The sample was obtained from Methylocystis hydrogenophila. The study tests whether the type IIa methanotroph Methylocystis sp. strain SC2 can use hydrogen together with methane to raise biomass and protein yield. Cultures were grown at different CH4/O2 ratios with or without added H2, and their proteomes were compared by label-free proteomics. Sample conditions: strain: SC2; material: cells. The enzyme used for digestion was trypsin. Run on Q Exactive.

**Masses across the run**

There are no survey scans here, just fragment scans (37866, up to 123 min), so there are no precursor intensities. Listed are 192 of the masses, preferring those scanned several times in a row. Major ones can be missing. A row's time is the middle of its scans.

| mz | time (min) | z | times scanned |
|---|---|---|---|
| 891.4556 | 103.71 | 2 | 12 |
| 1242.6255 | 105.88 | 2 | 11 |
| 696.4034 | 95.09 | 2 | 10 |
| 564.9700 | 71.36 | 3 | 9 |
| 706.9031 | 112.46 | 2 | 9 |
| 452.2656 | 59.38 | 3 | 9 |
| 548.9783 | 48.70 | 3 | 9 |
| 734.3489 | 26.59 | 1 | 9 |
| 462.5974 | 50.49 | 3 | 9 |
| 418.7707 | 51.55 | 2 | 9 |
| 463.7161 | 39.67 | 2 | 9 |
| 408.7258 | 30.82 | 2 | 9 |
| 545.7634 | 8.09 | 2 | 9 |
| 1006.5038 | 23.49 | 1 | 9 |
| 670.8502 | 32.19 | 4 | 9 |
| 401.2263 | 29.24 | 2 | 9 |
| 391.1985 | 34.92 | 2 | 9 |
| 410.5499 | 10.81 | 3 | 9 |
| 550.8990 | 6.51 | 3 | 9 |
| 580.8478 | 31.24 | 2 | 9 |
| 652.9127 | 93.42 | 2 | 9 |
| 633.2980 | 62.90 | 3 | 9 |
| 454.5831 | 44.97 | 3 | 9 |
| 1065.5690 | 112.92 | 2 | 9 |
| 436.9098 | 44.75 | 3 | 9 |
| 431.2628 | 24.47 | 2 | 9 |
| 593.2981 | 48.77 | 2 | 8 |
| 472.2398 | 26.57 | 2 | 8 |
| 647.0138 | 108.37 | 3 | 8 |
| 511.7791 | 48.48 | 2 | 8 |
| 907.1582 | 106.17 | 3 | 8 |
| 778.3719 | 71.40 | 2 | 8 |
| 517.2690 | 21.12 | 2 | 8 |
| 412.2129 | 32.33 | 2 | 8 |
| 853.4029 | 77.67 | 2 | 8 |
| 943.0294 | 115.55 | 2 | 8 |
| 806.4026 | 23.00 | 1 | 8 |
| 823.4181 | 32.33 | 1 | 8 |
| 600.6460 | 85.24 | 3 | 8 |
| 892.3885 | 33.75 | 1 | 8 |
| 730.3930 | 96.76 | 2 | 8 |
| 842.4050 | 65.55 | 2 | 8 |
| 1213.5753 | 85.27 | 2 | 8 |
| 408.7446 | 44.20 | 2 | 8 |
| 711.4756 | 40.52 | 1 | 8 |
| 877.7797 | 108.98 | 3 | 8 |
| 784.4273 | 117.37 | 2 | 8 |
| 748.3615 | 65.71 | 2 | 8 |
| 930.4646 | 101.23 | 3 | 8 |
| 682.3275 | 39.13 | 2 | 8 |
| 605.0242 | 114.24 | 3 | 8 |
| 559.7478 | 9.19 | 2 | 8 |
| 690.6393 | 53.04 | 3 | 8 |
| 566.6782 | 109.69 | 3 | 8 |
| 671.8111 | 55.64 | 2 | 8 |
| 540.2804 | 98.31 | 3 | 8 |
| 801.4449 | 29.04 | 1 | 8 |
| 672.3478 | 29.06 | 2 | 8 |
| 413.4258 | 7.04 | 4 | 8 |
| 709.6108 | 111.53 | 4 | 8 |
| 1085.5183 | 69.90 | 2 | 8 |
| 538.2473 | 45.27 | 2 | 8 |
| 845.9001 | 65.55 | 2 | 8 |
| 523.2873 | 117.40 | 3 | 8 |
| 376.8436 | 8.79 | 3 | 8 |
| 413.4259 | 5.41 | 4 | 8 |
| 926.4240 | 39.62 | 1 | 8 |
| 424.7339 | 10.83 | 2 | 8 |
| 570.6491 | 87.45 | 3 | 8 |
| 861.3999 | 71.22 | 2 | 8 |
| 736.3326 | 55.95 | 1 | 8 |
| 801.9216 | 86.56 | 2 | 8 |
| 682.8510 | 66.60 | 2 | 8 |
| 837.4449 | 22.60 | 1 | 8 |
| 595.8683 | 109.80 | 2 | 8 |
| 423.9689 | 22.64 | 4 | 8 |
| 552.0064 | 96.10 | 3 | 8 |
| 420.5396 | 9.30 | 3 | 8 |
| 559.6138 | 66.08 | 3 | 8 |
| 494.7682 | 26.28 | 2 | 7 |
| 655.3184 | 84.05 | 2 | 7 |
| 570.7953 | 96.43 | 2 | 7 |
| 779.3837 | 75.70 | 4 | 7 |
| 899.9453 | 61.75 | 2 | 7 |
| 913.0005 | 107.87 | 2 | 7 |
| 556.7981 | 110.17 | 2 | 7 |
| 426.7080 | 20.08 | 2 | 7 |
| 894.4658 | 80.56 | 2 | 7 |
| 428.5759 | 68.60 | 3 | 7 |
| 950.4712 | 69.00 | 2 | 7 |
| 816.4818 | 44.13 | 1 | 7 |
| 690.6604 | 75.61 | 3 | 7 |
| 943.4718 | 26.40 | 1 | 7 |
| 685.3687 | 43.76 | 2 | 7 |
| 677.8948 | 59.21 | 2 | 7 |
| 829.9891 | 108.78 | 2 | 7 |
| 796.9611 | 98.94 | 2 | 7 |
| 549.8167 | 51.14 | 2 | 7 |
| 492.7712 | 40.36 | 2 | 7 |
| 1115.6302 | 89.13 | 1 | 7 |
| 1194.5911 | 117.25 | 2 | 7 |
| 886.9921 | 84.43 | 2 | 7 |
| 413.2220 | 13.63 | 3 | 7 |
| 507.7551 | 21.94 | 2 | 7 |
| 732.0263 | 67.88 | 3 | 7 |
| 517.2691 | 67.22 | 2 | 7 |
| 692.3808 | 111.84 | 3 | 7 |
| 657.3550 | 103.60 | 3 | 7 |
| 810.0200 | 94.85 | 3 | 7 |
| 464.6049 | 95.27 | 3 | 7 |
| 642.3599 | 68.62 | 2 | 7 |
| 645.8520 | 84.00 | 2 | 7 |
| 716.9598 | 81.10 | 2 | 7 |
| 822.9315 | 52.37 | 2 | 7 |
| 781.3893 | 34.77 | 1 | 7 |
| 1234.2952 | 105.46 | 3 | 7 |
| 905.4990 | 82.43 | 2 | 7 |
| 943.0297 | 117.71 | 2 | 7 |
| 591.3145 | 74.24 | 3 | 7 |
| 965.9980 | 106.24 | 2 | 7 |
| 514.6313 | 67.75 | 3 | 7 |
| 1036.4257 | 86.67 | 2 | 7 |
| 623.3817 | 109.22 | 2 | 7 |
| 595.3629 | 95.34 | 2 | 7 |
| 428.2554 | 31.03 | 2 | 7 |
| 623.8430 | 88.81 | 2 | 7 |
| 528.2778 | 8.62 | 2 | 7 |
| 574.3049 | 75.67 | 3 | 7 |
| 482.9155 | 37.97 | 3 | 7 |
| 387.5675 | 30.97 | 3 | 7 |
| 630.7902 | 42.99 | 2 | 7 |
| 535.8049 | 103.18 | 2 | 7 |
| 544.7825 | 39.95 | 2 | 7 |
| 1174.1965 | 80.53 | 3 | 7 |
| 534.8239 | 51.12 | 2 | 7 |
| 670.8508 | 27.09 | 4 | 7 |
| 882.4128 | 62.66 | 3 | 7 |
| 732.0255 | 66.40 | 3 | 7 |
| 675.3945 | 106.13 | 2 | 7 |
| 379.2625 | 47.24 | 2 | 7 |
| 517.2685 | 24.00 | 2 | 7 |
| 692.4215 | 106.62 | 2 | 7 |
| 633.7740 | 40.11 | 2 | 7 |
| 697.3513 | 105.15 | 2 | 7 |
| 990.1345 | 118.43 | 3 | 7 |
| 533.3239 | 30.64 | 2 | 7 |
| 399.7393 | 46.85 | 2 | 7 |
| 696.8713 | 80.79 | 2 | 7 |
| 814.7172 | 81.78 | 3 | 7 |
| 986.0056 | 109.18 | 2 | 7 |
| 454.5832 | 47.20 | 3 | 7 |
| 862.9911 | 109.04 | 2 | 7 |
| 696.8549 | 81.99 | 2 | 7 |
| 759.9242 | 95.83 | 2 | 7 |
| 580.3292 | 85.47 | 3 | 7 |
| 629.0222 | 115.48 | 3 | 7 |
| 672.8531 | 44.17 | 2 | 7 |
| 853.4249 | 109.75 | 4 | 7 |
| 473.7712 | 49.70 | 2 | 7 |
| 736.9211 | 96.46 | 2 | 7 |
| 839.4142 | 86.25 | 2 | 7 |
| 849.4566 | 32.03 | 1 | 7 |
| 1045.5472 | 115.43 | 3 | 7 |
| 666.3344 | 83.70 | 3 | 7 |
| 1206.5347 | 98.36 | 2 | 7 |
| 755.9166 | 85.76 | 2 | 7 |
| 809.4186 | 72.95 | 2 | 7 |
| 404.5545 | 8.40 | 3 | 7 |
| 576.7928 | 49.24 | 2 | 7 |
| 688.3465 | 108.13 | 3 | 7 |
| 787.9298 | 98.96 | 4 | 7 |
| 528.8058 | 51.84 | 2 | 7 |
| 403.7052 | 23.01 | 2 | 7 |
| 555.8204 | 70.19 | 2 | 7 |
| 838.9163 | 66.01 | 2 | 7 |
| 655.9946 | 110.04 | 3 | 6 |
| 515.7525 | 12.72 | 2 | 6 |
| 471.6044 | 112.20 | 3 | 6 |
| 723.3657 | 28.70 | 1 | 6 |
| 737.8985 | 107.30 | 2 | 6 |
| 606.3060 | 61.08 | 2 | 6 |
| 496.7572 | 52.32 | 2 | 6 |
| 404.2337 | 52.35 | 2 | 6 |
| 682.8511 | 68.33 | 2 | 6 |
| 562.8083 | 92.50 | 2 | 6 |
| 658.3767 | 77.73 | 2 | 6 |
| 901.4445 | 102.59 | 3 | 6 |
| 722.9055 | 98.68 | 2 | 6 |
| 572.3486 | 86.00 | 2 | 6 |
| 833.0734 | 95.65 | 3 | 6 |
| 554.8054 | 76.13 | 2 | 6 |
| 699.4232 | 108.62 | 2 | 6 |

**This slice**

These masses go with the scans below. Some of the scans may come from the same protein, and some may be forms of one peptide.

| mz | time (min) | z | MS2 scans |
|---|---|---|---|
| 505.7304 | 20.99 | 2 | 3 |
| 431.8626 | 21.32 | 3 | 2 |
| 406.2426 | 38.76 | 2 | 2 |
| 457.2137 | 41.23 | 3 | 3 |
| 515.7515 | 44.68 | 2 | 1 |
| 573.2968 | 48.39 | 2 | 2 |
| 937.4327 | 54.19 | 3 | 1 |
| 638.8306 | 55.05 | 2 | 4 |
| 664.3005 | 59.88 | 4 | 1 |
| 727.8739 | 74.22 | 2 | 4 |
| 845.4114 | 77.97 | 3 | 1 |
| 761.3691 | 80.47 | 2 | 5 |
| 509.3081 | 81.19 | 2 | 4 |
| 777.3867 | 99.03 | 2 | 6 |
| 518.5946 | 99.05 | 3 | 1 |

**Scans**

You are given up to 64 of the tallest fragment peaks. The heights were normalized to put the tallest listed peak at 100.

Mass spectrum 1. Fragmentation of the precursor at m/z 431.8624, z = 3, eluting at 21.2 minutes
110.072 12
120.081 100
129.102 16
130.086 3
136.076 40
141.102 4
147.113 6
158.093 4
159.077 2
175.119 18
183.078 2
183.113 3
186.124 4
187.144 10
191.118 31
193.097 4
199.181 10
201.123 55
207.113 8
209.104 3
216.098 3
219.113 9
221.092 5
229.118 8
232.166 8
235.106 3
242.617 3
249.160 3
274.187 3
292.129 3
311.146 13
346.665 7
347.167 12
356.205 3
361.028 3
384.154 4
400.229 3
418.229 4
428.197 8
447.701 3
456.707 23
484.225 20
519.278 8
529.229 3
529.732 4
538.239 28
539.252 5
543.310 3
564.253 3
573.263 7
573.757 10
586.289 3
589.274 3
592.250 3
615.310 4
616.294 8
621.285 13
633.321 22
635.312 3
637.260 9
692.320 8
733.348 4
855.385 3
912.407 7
Match: FAYGYAHHGDR
ID confidence: 99%
Alternative assignments: -
Protein: Formate dehydrogenase subunit alpha (EHO51_01455, A0A3G8M0L5, Methylocystis rosea)
Matched peaks: [(175.119, "y1"), (347.167, "y3"), (484.225, "y4"), (242.617, "y4++"), (621.285, "y5"), (311.146, "y5++"), (692.320, "y6"), (346.665, "y6++"), (855.385, "y7"), (428.197, "y7++"), (912.407, "y8"), (456.707, "y8++"), (538.239, "y9++"), (573.757, "y10++"), (219.113, "b2"), (158.093, "y1-NH3"), (447.701, "y8-H2O++"), (529.229, "y9-H2O++"), (191.118, "a2"), (193.097, "internal-YG-CO"), (207.113, "internal-AY-CO"), (209.104, "internal-AH"), (221.092, "internal-YG"), (235.106, "internal-AY"), (292.129, "internal-AYG"), (384.154, "internal-YGY"), (110.072, "imm(H)"), (120.081, "imm(F)"), (136.076, "imm(Y)"), (529.732, "y9-H2O++ isotope")]

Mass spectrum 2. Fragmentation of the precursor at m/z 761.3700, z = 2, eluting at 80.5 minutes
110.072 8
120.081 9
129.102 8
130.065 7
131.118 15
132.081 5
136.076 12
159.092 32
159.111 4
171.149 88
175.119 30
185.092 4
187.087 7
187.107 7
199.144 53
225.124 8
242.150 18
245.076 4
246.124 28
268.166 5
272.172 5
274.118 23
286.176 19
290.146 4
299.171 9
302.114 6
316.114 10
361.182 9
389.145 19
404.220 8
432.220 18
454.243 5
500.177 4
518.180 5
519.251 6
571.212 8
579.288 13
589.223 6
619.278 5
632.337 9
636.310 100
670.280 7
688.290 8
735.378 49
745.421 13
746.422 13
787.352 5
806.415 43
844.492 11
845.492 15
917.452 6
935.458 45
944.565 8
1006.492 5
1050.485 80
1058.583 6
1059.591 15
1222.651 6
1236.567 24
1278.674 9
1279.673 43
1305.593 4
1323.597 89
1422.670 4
Match: VVSWDEAVGFAADR
ID confidence: 99%
Alternative assignments: -
Protein: Formate dehydrogenase subunit alpha (EHO51_01455, A0A3G8M0L5, Methylocystis rosea)
Matched peaks: [(175.119, "y1"), (290.146, "y2"), (361.182, "y3"), (432.220, "y4"), (579.288, "y5"), (636.310, "y6"), (735.378, "y7"), (806.415, "y8"), (935.458, "y9"), (1050.485, "y10"), (1236.567, "y11"), (1323.597, "y12"), (1422.670, "y13"), (199.144, "b2"), (286.176, "b3"), (619.278, "y6-NH3"), (917.452, "y9-H2O"), (1305.593, "y12-H2O"), (268.166, "b3-H2O"), (454.243, "b4-H2O"), (171.149, "a2"), (159.111, "internal-VS-CO"), (187.107, "internal-VS"), (245.076, "internal-DE"), (246.124, "internal-SW-CO"), (274.118, "internal-SW"), (302.114, "internal-WD"), (316.114, "internal-DEA"), (389.145, "internal-SWD"), (120.081, "imm(F)"), (159.092, "imm(W)")]

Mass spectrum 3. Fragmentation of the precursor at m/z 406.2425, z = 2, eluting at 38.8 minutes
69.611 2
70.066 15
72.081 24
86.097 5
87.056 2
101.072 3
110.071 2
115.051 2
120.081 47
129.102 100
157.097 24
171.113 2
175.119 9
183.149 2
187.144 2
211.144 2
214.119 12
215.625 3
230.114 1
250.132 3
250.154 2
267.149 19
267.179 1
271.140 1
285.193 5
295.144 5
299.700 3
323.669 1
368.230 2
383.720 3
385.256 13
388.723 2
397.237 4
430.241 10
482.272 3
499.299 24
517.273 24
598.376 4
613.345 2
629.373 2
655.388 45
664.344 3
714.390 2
Match: GVGVNPLR
ID confidence: 95%
Alternative assignments: -
Protein: Formate dehydrogenase subunit alpha (EHO51_01455, A0A3G8M0L5, Methylocystis rosea)
Matched peaks: [(175.119, "y1"), (385.256, "y3"), (499.299, "y4"), (250.154, "y4++"), (655.388, "y6"), (157.097, "b2"), (214.119, "b3"), (368.230, "y3-NH3"), (482.272, "y4-NH3"), (129.102, "a2"), (397.237, "precursor-H2O++"), (183.149, "internal-PL-CO"), (211.144, "internal-PL"), (271.140, "internal-GVN"), (70.066, "imm(P)"), (72.081, "imm(V)"), (86.097, "imm(L/I)"), (87.056, "imm(N)")]

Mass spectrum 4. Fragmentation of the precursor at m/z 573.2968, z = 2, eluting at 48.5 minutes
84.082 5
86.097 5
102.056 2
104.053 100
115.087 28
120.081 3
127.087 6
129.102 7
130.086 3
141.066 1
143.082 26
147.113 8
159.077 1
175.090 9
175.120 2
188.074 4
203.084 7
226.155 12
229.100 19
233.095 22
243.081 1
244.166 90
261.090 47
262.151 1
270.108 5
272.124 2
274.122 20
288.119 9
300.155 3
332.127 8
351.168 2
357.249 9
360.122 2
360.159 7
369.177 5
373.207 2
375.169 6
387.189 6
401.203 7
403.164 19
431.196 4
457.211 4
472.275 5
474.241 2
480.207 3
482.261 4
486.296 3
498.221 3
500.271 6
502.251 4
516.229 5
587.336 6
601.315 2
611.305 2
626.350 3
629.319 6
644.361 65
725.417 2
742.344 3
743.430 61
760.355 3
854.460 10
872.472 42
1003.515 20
Match: AAMEVGTEIPK
ID confidence: 99%
Alternative assignments: -
Protein: Formate dehydrogenase subunit alpha (EHO51_01455, A0A3G8M0L5, Methylocystis rosea)
Matched peaks: [(147.113, "y1"), (244.166, "y2"), (357.249, "y3"), (486.296, "y4"), (587.336, "y5"), (644.361, "y6"), (743.430, "y7"), (872.472, "y8"), (1003.515, "y9"), (143.082, "b2"), (274.122, "b3"), (403.164, "b4"), (129.102, "y1-H2O"), (130.086, "y1-NH3"), (226.155, "y2-H2O"), (626.350, "y6-H2O"), (725.417, "y7-H2O"), (854.460, "y8-H2O"), (115.087, "a2"), (375.169, "a4"), (141.066, "internal-GT-H2O"), (159.077, "internal-GT"), (175.090, "internal-AM-CO"), (203.084, "internal-AM"), (233.095, "internal-ME-CO"), (243.081, "internal-ME-H2O"), (261.090, "internal-ME"), (270.108, "internal-GTE-H2O"), (288.119, "internal-GTE"), (332.127, "internal-AME"), (360.159, "internal-MEV"), (387.189, "internal-EVGT"), (401.203, "internal-GTEI"), (431.196, "internal-AMEV"), (84.082, "imm(K-NH3)"), (86.097, "imm(L/I)"), (102.056, "imm(E)"), (104.053, "imm(M)")]

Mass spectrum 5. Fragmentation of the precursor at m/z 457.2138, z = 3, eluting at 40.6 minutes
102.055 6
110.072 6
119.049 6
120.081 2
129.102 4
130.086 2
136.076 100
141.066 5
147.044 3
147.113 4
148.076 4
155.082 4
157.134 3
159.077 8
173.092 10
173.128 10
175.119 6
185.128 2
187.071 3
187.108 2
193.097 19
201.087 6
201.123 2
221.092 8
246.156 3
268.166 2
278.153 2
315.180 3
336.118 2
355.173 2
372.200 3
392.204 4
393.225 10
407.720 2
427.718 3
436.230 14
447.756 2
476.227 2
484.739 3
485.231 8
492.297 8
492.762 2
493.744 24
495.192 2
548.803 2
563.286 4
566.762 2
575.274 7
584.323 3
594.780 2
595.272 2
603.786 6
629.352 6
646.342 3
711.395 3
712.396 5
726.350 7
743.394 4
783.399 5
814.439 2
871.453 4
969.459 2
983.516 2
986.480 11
Match: YGYDGANHVFAR
ID confidence: 99%
Alternative assignments: -
Protein: Formate dehydrogenase subunit alpha (EHO51_01455, A0A3G8M0L5, Methylocystis rosea)
Matched peaks: [(175.119, "y1"), (246.156, "y2"), (393.225, "y3"), (492.297, "y4"), (629.352, "y5"), (315.180, "y5++"), (743.394, "y6"), (372.200, "y6++"), (814.439, "y7"), (407.720, "y7++"), (871.453, "y8"), (436.230, "y8++"), (986.480, "y9"), (493.744, "y9++"), (575.274, "y10++"), (603.786, "y11++"), (221.092, "b2"), (427.718, "y8-NH3++"), (969.459, "y9-NH3"), (484.739, "y9-H2O++"), (485.231, "y9-NH3++"), (566.762, "y10-NH3++"), (594.780, "y11-H2O++"), (595.272, "y11-NH3++"), (193.097, "a2"), (336.118, "internal-GYD"), (110.072, "imm(H)"), (120.081, "imm(F)"), (136.076, "imm(Y)")]

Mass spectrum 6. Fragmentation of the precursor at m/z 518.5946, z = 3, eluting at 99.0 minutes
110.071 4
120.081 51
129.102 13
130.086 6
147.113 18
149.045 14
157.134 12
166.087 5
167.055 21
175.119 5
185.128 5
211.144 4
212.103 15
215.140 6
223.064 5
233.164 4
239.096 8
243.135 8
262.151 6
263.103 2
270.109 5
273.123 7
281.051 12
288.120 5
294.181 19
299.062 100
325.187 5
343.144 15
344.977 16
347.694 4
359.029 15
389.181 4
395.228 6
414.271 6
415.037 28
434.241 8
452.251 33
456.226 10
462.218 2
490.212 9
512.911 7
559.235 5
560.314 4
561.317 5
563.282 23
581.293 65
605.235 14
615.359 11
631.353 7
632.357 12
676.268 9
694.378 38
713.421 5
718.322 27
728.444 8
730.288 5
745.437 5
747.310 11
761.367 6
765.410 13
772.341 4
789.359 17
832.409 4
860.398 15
Match: IPNMFDAAIEGTFK
ID confidence: 99%
Alternative assignments: -
Protein: Formate dehydrogenase subunit alpha (EHO51_01455, A0A3G8M0L5, Methylocystis rosea)
Matched peaks: [(147.113, "y1"), (294.181, "y2"), (395.228, "y3"), (452.251, "y4"), (581.293, "y5"), (694.378, "y6"), (347.694, "y6++"), (765.410, "y7"), (211.144, "b2"), (325.187, "b3"), (456.226, "b4"), (718.322, "b6"), (789.359, "b7"), (860.398, "b8"), (129.102, "y1-H2O"), (130.086, "y1-NH3"), (434.241, "y4-H2O"), (563.282, "y5-H2O"), (772.341, "b7-NH3"), (761.367, "a7"), (157.134, "internal-AI-CO"), (185.128, "internal-AI"), (212.103, "internal-PN"), (215.140, "internal-IE-CO"), (243.135, "internal-IE"), (263.103, "internal-FD"), (270.109, "internal-EGT-H2O"), (288.120, "internal-EGT"), (343.144, "internal-PNM"), (490.212, "internal-PNMF"), (605.235, "internal-PNMFD"), (120.081, "imm(F)")]

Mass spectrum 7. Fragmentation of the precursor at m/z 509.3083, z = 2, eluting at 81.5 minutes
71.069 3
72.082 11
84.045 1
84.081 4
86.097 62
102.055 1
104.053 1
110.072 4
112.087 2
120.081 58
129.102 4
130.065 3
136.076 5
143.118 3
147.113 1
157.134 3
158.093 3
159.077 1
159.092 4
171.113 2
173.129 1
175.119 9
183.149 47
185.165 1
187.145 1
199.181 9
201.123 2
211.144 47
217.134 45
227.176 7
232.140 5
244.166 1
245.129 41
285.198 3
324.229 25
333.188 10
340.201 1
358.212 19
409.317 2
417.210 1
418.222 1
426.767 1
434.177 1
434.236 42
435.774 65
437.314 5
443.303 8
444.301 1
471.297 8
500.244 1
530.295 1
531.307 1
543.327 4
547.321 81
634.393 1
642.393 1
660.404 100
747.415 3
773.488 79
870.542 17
Match: FPLLLTTGR
ID confidence: 99%
Alternative assignments: -
Protein: Formate dehydrogenase subunit alpha (EHO51_01455, A0A3G8M0L5, Methylocystis rosea)
Matched peaks: [(175.119, "y1"), (232.140, "y2"), (333.188, "y3"), (434.236, "y4"), (547.321, "y5"), (660.404, "y6"), (773.488, "y7"), (870.542, "y8"), (435.774, "y8++"), (245.129, "b2"), (358.212, "b3"), (471.297, "b4"), (158.093, "y1-NH3"), (417.210, "y4-NH3"), (530.295, "y5-NH3"), (642.393, "y6-H2O"), (426.767, "y8-H2O++"), (340.201, "b3-H2O"), (217.134, "a2"), (443.303, "a4"), (159.077, "internal-TG"), (183.149, "internal-PL-CO"), (199.181, "internal-LL-CO"), (211.144, "internal-PL"), (227.176, "internal-LL"), (324.229, "internal-PLL"), (437.314, "internal-PLLL"), (86.097, "imm(L/I)"), (112.087, "imm(R-NH3)"), (120.081, "imm(F)")]

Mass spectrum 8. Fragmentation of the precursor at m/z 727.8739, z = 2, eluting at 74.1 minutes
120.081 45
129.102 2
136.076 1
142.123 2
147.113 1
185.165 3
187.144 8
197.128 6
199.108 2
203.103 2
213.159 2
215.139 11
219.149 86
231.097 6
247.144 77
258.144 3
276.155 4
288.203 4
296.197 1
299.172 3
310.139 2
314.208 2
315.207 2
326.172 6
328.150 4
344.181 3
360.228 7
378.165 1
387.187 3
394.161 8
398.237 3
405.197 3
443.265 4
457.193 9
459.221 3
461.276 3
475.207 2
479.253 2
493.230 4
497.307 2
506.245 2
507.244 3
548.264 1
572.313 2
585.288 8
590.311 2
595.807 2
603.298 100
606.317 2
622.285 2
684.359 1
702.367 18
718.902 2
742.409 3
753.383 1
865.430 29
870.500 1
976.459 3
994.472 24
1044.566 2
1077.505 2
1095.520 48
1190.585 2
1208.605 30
Match: FVITEYVPTEEK
ID confidence: 99%
Alternative assignments: -
Protein: a variant or close relative of Formate dehydrogenase subunit alpha (EHO51_01455, A0A3G8M0L5, Methylocystis rosea)
Matched peaks: [(147.113, "y1"), (276.155, "y2"), (405.197, "y3"), (506.245, "y4"), (603.298, "y5"), (702.367, "y6"), (865.430, "y7"), (994.472, "y8"), (1095.520, "y9"), (548.264, "y9++"), (1208.605, "y10"), (247.144, "b2"), (360.228, "b3"), (461.276, "b4"), (753.383, "b6"), (129.102, "y1-H2O"), (258.144, "y2-H2O"), (387.187, "y3-H2O"), (585.288, "y5-H2O"), (684.359, "y6-H2O"), (976.459, "y8-H2O"), (1077.505, "y9-H2O"), (1190.585, "y10-H2O"), (595.807, "y10-H2O++"), (443.265, "b4-H2O"), (572.313, "b5-H2O"), (219.149, "a2"), (185.165, "internal-VI-CO"), (187.144, "internal-IT-CO"), (197.128, "internal-VP"), (199.108, "internal-PT"), (203.103, "internal-TE-CO"), (213.159, "internal-VI"), (215.139, "internal-IT"), (231.097, "internal-TE"), (296.197, "internal-VIT-H2O"), (310.139, "internal-PTE-H2O"), (314.208, "internal-VIT"), (326.172, "internal-ITE-H2O"), (328.150, "internal-PTE"), (344.181, "internal-ITE"), (394.161, "internal-TEY"), (457.193, "internal-PTEE"), (493.230, "internal-TEYV"), (507.244, "internal-ITEY"), (120.081, "imm(F)"), (136.076, "imm(Y)")]

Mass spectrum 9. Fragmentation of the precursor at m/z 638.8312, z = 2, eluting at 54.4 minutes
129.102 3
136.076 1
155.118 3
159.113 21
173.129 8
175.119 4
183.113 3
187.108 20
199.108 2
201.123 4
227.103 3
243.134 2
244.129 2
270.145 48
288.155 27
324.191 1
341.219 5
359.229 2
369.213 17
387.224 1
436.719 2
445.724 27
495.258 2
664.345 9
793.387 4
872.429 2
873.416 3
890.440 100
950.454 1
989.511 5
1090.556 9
Match: SVTVPEGTSIMR
ID confidence: 99%
Alternative assignments: -
Protein: Formate dehydrogenase subunit alpha (EHO51_01455, A0A3G8M0L5, Methylocystis rosea)
Matched peaks: [(175.119, "y1"), (664.345, "y6"), (793.387, "y7"), (890.440, "y8"), (445.724, "y8++"), (989.511, "y9"), (495.258, "y9++"), (1090.556, "y10"), (187.108, "b2"), (288.155, "b3"), (387.224, "b4"), (872.429, "y8-H2O"), (873.416, "y8-NH3"), (436.719, "y8-H2O++"), (270.145, "b3-H2O"), (369.213, "b4-H2O"), (159.113, "a2"), (359.229, "a4"), (173.129, "internal-VT-CO"), (183.113, "internal-VT-H2O"), (199.108, "internal-PE-CO"), (201.123, "internal-VT"), (227.103, "internal-PE")]

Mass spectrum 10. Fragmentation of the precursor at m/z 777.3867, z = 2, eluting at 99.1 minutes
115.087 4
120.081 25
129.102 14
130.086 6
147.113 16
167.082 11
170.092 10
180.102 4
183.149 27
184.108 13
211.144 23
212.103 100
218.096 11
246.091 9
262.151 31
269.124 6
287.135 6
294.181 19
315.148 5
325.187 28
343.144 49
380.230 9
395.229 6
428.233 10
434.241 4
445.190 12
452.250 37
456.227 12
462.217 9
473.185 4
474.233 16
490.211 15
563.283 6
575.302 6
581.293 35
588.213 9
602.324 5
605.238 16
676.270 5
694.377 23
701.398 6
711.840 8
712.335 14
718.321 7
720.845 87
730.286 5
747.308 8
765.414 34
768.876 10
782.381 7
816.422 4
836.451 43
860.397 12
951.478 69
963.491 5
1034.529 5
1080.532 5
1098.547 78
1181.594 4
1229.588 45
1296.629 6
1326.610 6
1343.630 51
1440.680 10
The same neutral mass as scan 6, at another charge and at about the same time. Shared peaks include scan 6's b8, y1, y2, y3, y4, y5, y6 and y7.
Match: IPNMFDAAIEGTFK
ID confidence: 99%
Alternative assignments: -
Protein: Formate dehydrogenase subunit alpha (EHO51_01455, A0A3G8M0L5, Methylocystis rosea)
Matched peaks: [(147.113, "y1"), (294.181, "y2"), (395.229, "y3"), (452.250, "y4"), (581.293, "y5"), (694.377, "y6"), (765.414, "y7"), (836.451, "y8"), (951.478, "y9"), (1098.547, "y10"), (1229.588, "y11"), (1343.630, "y12"), (1440.680, "y13"), (720.845, "y13++"), (211.144, "b2"), (325.187, "b3"), (456.227, "b4"), (718.321, "b6"), (860.397, "b8"), (129.102, "y1-H2O"), (130.086, "y1-NH3"), (434.241, "y4-H2O"), (563.283, "y5-H2O"), (1080.532, "y10-H2O"), (1326.610, "y12-NH3"), (711.840, "y13-H2O++"), (712.335, "y13-NH3++"), (183.149, "a2"), (428.233, "a4"), (768.876, "precursor-NH3++"), (184.108, "internal-PN-CO"), (212.103, "internal-PN"), (218.096, "internal-NM-CO"), (246.091, "internal-NM"), (343.144, "internal-PNM"), (490.211, "internal-PNMF"), (605.238, "internal-PNMFD"), (120.081, "imm(F)")]

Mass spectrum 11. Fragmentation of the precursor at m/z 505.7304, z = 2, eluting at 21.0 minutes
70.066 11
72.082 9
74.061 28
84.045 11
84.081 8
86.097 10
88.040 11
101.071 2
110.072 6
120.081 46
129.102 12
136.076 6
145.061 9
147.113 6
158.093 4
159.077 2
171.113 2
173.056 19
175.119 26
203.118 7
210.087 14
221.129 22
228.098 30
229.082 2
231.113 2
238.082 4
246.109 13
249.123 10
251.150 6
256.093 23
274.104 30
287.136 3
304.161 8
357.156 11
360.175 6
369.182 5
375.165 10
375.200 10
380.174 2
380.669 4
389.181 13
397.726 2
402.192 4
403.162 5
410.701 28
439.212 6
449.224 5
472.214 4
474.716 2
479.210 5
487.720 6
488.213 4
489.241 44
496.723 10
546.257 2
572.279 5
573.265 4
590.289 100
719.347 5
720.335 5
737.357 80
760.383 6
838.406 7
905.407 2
Match: DGTFTNAER
ID confidence: 99%
Alternative assignments: -
Protein: Formate dehydrogenase subunit alpha (EHO51_01455, A0A3G8M0L5, Methylocystis rosea)
Matched peaks: [(175.119, "y1"), (304.161, "y2"), (375.200, "y3"), (489.241, "y4"), (590.289, "y5"), (737.357, "y6"), (369.182, "y6++"), (838.406, "y7"), (173.056, "b2"), (274.104, "b3"), (158.093, "y1-NH3"), (287.136, "y2-NH3"), (472.214, "y4-NH3"), (572.279, "y5-H2O"), (573.265, "y5-NH3"), (719.347, "y6-H2O"), (720.335, "y6-NH3"), (360.175, "y6-H2O++"), (410.701, "y7-H2O++"), (439.212, "y8-H2O++"), (256.093, "b3-H2O"), (403.162, "b4-H2O"), (88.040, "a1"), (145.061, "a2"), (246.109, "a3"), (496.723, "precursor-H2O++"), (159.077, "internal-GT"), (221.129, "internal-TF-CO"), (231.113, "internal-TF-H2O"), (249.123, "internal-TF"), (74.061, "imm(T)"), (84.045, "imm(E-H2O)"), (120.081, "imm(F)")]

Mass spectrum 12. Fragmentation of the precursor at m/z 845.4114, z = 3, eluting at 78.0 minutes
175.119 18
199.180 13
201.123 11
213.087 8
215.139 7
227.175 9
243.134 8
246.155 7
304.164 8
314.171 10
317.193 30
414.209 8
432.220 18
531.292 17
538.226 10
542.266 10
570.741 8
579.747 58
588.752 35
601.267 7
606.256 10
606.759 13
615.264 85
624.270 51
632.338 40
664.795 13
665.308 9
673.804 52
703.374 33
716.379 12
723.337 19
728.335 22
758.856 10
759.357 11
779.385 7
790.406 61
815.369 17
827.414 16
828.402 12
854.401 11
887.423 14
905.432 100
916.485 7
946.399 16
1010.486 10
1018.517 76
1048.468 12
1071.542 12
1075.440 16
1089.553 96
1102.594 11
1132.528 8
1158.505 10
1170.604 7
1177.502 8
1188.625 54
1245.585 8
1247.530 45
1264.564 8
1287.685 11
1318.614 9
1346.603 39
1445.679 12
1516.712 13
Match: REQQGESMETAVVAIDSATVDAAR
ID confidence: 99%
Alternative assignments: -
Protein: Tim44 domain-containing protein (F7D13_09320, A0ABX6EHF8, Methylocystis rosea)
Matched peaks: [(175.119, "y1"), (246.155, "y2"), (317.193, "y3"), (432.220, "y4"), (531.292, "y5"), (632.338, "y6"), (703.374, "y7"), (790.406, "y8"), (905.432, "y9"), (1018.517, "y10"), (1089.553, "y11"), (1188.625, "y12"), (1287.685, "y13"), (414.209, "b3"), (542.266, "b4"), (728.335, "b6"), (815.369, "b7"), (946.399, "b8"), (1075.440, "b9"), (538.226, "b9++"), (588.752, "b10++"), (1247.530, "b11"), (624.270, "b11++"), (1346.603, "b12"), (673.804, "b12++"), (1445.679, "b13"), (723.337, "b13++"), (1516.712, "b14"), (758.856, "b14++"), (887.423, "y9-H2O"), (1071.542, "y11-H2O"), (1170.604, "y12-H2O"), (579.747, "b10-H2O++"), (615.264, "b11-H2O++"), (664.795, "b12-H2O++"), (1318.614, "a12"), (201.123, "internal-TV"), (759.357, "b14++ isotope")]

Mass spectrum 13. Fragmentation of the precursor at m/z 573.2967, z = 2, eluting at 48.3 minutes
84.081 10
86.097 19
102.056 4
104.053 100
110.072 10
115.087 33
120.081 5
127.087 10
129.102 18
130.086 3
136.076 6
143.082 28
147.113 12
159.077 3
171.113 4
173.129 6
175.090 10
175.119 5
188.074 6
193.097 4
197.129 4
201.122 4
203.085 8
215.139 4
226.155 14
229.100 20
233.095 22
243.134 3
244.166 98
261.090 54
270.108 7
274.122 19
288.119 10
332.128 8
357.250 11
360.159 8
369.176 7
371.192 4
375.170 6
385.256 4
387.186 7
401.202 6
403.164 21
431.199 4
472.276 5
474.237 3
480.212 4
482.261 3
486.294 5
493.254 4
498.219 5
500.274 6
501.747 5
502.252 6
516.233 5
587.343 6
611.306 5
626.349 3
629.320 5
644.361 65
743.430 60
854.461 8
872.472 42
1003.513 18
The same precursor as scan 4 and at about the same time. The peaks in common include scan 4's y2, y3, y4, y5, y6, y7, y8 and y9.
Match: AAMEVGTEIPK
ID confidence: 99%
Alternative assignments: -
Protein: Formate dehydrogenase subunit alpha (EHO51_01455, A0A3G8M0L5, Methylocystis rosea)
Matched peaks: [(147.113, "y1"), (244.166, "y2"), (357.250, "y3"), (486.294, "y4"), (587.343, "y5"), (644.361, "y6"), (743.430, "y7"), (872.472, "y8"), (1003.513, "y9"), (143.082, "b2"), (274.122, "b3"), (403.164, "b4"), (129.102, "y1-H2O"), (130.086, "y1-NH3"), (226.155, "y2-H2O"), (626.349, "y6-H2O"), (854.461, "y8-H2O"), (493.254, "y9-H2O++"), (115.087, "a2"), (375.170, "a4"), (159.077, "internal-GT"), (175.090, "internal-AM-CO"), (203.085, "internal-AM"), (215.139, "internal-EI-CO"), (233.095, "internal-ME-CO"), (243.134, "internal-EI"), (261.090, "internal-ME"), (270.108, "internal-GTE-H2O"), (288.119, "internal-GTE"), (332.128, "internal-AME"), (360.159, "internal-MEV"), (387.186, "internal-EVGT"), (401.202, "internal-GTEI"), (431.199, "internal-AMEV"), (84.081, "imm(K-NH3)"), (86.097, "imm(L/I)"), (102.056, "imm(E)"), (104.053, "imm(M)")]

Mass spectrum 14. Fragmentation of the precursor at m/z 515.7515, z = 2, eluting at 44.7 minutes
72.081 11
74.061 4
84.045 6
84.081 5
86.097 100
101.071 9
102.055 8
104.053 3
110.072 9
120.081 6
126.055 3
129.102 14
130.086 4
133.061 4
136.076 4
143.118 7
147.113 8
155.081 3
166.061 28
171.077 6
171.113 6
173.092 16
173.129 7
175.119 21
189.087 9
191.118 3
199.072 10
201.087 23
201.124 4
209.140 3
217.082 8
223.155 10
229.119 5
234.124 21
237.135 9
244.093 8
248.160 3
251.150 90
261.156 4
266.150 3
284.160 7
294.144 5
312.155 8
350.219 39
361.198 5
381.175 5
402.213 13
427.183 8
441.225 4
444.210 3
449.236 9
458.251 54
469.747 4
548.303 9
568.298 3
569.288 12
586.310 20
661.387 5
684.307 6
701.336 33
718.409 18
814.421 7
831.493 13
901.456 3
Match: ESIDQPWR
ID confidence: 99%
Alternative assignments: -
Protein: Formate dehydrogenase subunit alpha (EHO51_01455, A0A3G8M0L5, Methylocystis rosea)
Matched peaks: [(175.119, "y1"), (361.198, "y2"), (458.251, "y3"), (586.310, "y4"), (701.336, "y5"), (814.421, "y6"), (901.456, "y7"), (217.082, "b2"), (441.225, "y3-NH3"), (568.298, "y4-H2O"), (569.288, "y4-NH3"), (684.307, "y5-NH3"), (199.072, "b2-H2O"), (312.155, "b3-H2O"), (427.183, "b4-H2O"), (102.055, "a1"), (189.087, "a2"), (444.210, "internal-SIDQ"), (84.045, "imm(E-H2O)"), (86.097, "imm(L/I)"), (101.071, "imm(Q)")]

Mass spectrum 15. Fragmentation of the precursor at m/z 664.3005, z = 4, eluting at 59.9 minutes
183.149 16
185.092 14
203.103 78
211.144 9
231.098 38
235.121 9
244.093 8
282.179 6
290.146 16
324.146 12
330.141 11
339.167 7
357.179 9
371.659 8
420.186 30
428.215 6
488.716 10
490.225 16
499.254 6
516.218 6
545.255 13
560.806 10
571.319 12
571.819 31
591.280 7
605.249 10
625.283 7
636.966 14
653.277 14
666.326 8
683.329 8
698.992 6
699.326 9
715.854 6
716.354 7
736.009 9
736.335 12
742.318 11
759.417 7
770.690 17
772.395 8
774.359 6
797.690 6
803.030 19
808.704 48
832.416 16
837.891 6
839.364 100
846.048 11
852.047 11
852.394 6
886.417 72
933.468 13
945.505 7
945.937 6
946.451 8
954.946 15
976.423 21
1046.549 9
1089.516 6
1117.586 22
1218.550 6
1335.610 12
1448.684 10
Match: TENSQWHPEDVLEIHPHDAEDR
ID confidence: 99%
Alternative assignments: -
Protein: Formate dehydrogenase subunit alpha (EHO51_01455, A0A3G8M0L5, Methylocystis rosea)
Matched peaks: [(290.146, "y2"), (490.225, "y4"), (605.249, "y5"), (742.318, "y6"), (371.659, "y6++"), (839.364, "y7"), (420.186, "y7++"), (976.423, "y8"), (488.716, "y8++"), (1089.516, "y9"), (545.255, "y9++"), (1218.550, "y10"), (666.326, "y11++"), (715.854, "y12++"), (837.891, "y14++"), (886.417, "y15++"), (591.280, "y15+++"), (954.946, "y16++"), (636.966, "y16+++"), (698.992, "y17+++"), (770.690, "y19+++"), (808.704, "y20+++"), (231.098, "b2"), (945.937, "y16-H2O++"), (653.277, "b11-H2O++"), (203.103, "a2"), (235.121, "internal-HP"), (244.093, "internal-EN"), (324.146, "internal-WH"), (330.141, "internal-NSQ"), (516.218, "internal-NSQW"), (683.329, "internal-PEDVLE"), (699.326, "y17+++ isotope"), (716.354, "y12++ isotope")]

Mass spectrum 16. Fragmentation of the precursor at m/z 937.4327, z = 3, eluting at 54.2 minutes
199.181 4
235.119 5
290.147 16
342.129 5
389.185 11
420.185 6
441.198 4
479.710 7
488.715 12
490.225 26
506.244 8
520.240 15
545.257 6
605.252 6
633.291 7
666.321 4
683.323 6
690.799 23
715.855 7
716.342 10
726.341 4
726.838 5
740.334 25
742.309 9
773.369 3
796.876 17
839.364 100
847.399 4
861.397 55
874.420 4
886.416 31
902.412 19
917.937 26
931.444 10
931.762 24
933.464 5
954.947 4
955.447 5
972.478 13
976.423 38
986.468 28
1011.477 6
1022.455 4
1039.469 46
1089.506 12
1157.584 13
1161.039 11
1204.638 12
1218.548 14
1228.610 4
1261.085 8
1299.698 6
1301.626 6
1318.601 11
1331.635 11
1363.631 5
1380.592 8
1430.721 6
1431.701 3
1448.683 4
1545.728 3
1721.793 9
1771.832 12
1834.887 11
Compared with scan 15, the neutral mass is about 156.10 Da heavier. Shared peaks include scan 15's y8++, y9, y9++, y10, y11++, y12++, y15++ and y16++.
Match: RTENSQWHPEDVLEIHPHDAEDR
ID confidence: 99%
Alternative assignments: -
Protein: Formate dehydrogenase subunit alpha (EHO51_01455, A0A3G8M0L5, Methylocystis rosea)
Matched peaks: [(290.147, "y2"), (490.225, "y4"), (605.252, "y5"), (742.309, "y6"), (839.364, "y7"), (420.185, "y7++"), (976.423, "y8"), (488.715, "y8++"), (1089.506, "y9"), (545.257, "y9++"), (1218.548, "y10"), (1331.635, "y11"), (666.321, "y11++"), (715.855, "y12++"), (1545.728, "y13"), (773.369, "y13++"), (1771.832, "y15"), (886.416, "y15++"), (954.947, "y16++"), (902.412, "b7"), (1039.469, "b8"), (520.240, "b8++"), (633.291, "b10++"), (1380.592, "b11"), (690.799, "b11++"), (740.334, "b12++"), (796.876, "b13++"), (1721.793, "b14"), (861.397, "b14++"), (1834.887, "b15"), (917.937, "b15++"), (986.468, "b16++"), (1161.039, "b19++"), (1261.085, "b21++"), (1318.601, "b22++"), (479.710, "y8-H2O++"), (874.420, "a7"), (1011.477, "a8"), (931.762, "precursor-NH3+++"), (235.119, "internal-HP"), (342.129, "internal-PED"), (441.198, "internal-PEDV"), (683.323, "internal-PEDVLE"), (955.447, "y16++ isotope")]

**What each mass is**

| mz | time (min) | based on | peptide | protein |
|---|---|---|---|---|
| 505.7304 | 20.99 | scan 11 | DGTFTNAER | Formate dehydrogenase subunit alpha (A0A3G8M0L5) |
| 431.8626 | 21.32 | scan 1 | FAYGYAHHGDR | Formate dehydrogenase subunit alpha (A0A3G8M0L5) |
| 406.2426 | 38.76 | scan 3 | GVGVNPLR | Formate dehydrogenase subunit alpha (A0A3G8M0L5) |
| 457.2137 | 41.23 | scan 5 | YGYDGANHVFAR | Formate dehydrogenase subunit alpha (A0A3G8M0L5) |
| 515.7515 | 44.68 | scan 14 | ESIDQPWR | Formate dehydrogenase subunit alpha (A0A3G8M0L5) |
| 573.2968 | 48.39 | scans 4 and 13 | AAMEVGTEIPK | Formate dehydrogenase subunit alpha (A0A3G8M0L5) |
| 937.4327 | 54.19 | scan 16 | RTENSQWHPEDVLEIHPHDAEDR | Formate dehydrogenase subunit alpha (A0A3G8M0L5) |
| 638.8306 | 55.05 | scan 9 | SVTVPEGTSIMR | Formate dehydrogenase subunit alpha (A0A3G8M0L5) |
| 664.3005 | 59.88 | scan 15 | TENSQWHPEDVLEIHPHDAEDR | Formate dehydrogenase subunit alpha (A0A3G8M0L5) |
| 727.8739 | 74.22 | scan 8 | FVITEYVPTEEK | a variant or close relative of Formate dehydrogenase subunit alpha (A0A3G8M0L5) |
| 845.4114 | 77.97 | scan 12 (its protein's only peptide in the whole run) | REQQGESMETAVVAIDSATVDAAR | Tim44 domain-containing protein (A0ABX6EHF8) (rests on one peptide) |
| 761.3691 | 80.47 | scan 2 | VVSWDEAVGFAADR | Formate dehydrogenase subunit alpha (A0A3G8M0L5) |
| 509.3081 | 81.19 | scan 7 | FPLLLTTGR | Formate dehydrogenase subunit alpha (A0A3G8M0L5) |
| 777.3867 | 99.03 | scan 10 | IPNMFDAAIEGTFK | Formate dehydrogenase subunit alpha (A0A3G8M0L5) |
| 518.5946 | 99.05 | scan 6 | IPNMFDAAIEGTFK | Formate dehydrogenase subunit alpha (A0A3G8M0L5) |

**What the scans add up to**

- Scans 1, 2, 3, 4, 5, 6, 7, 8, 9, 10, 11, 13, 14, 15 and 16: 13 peptides of Formate dehydrogenase subunit alpha (EHO51_01455, A0A3G8M0L5, Methylocystis rosea) or of its close relatives.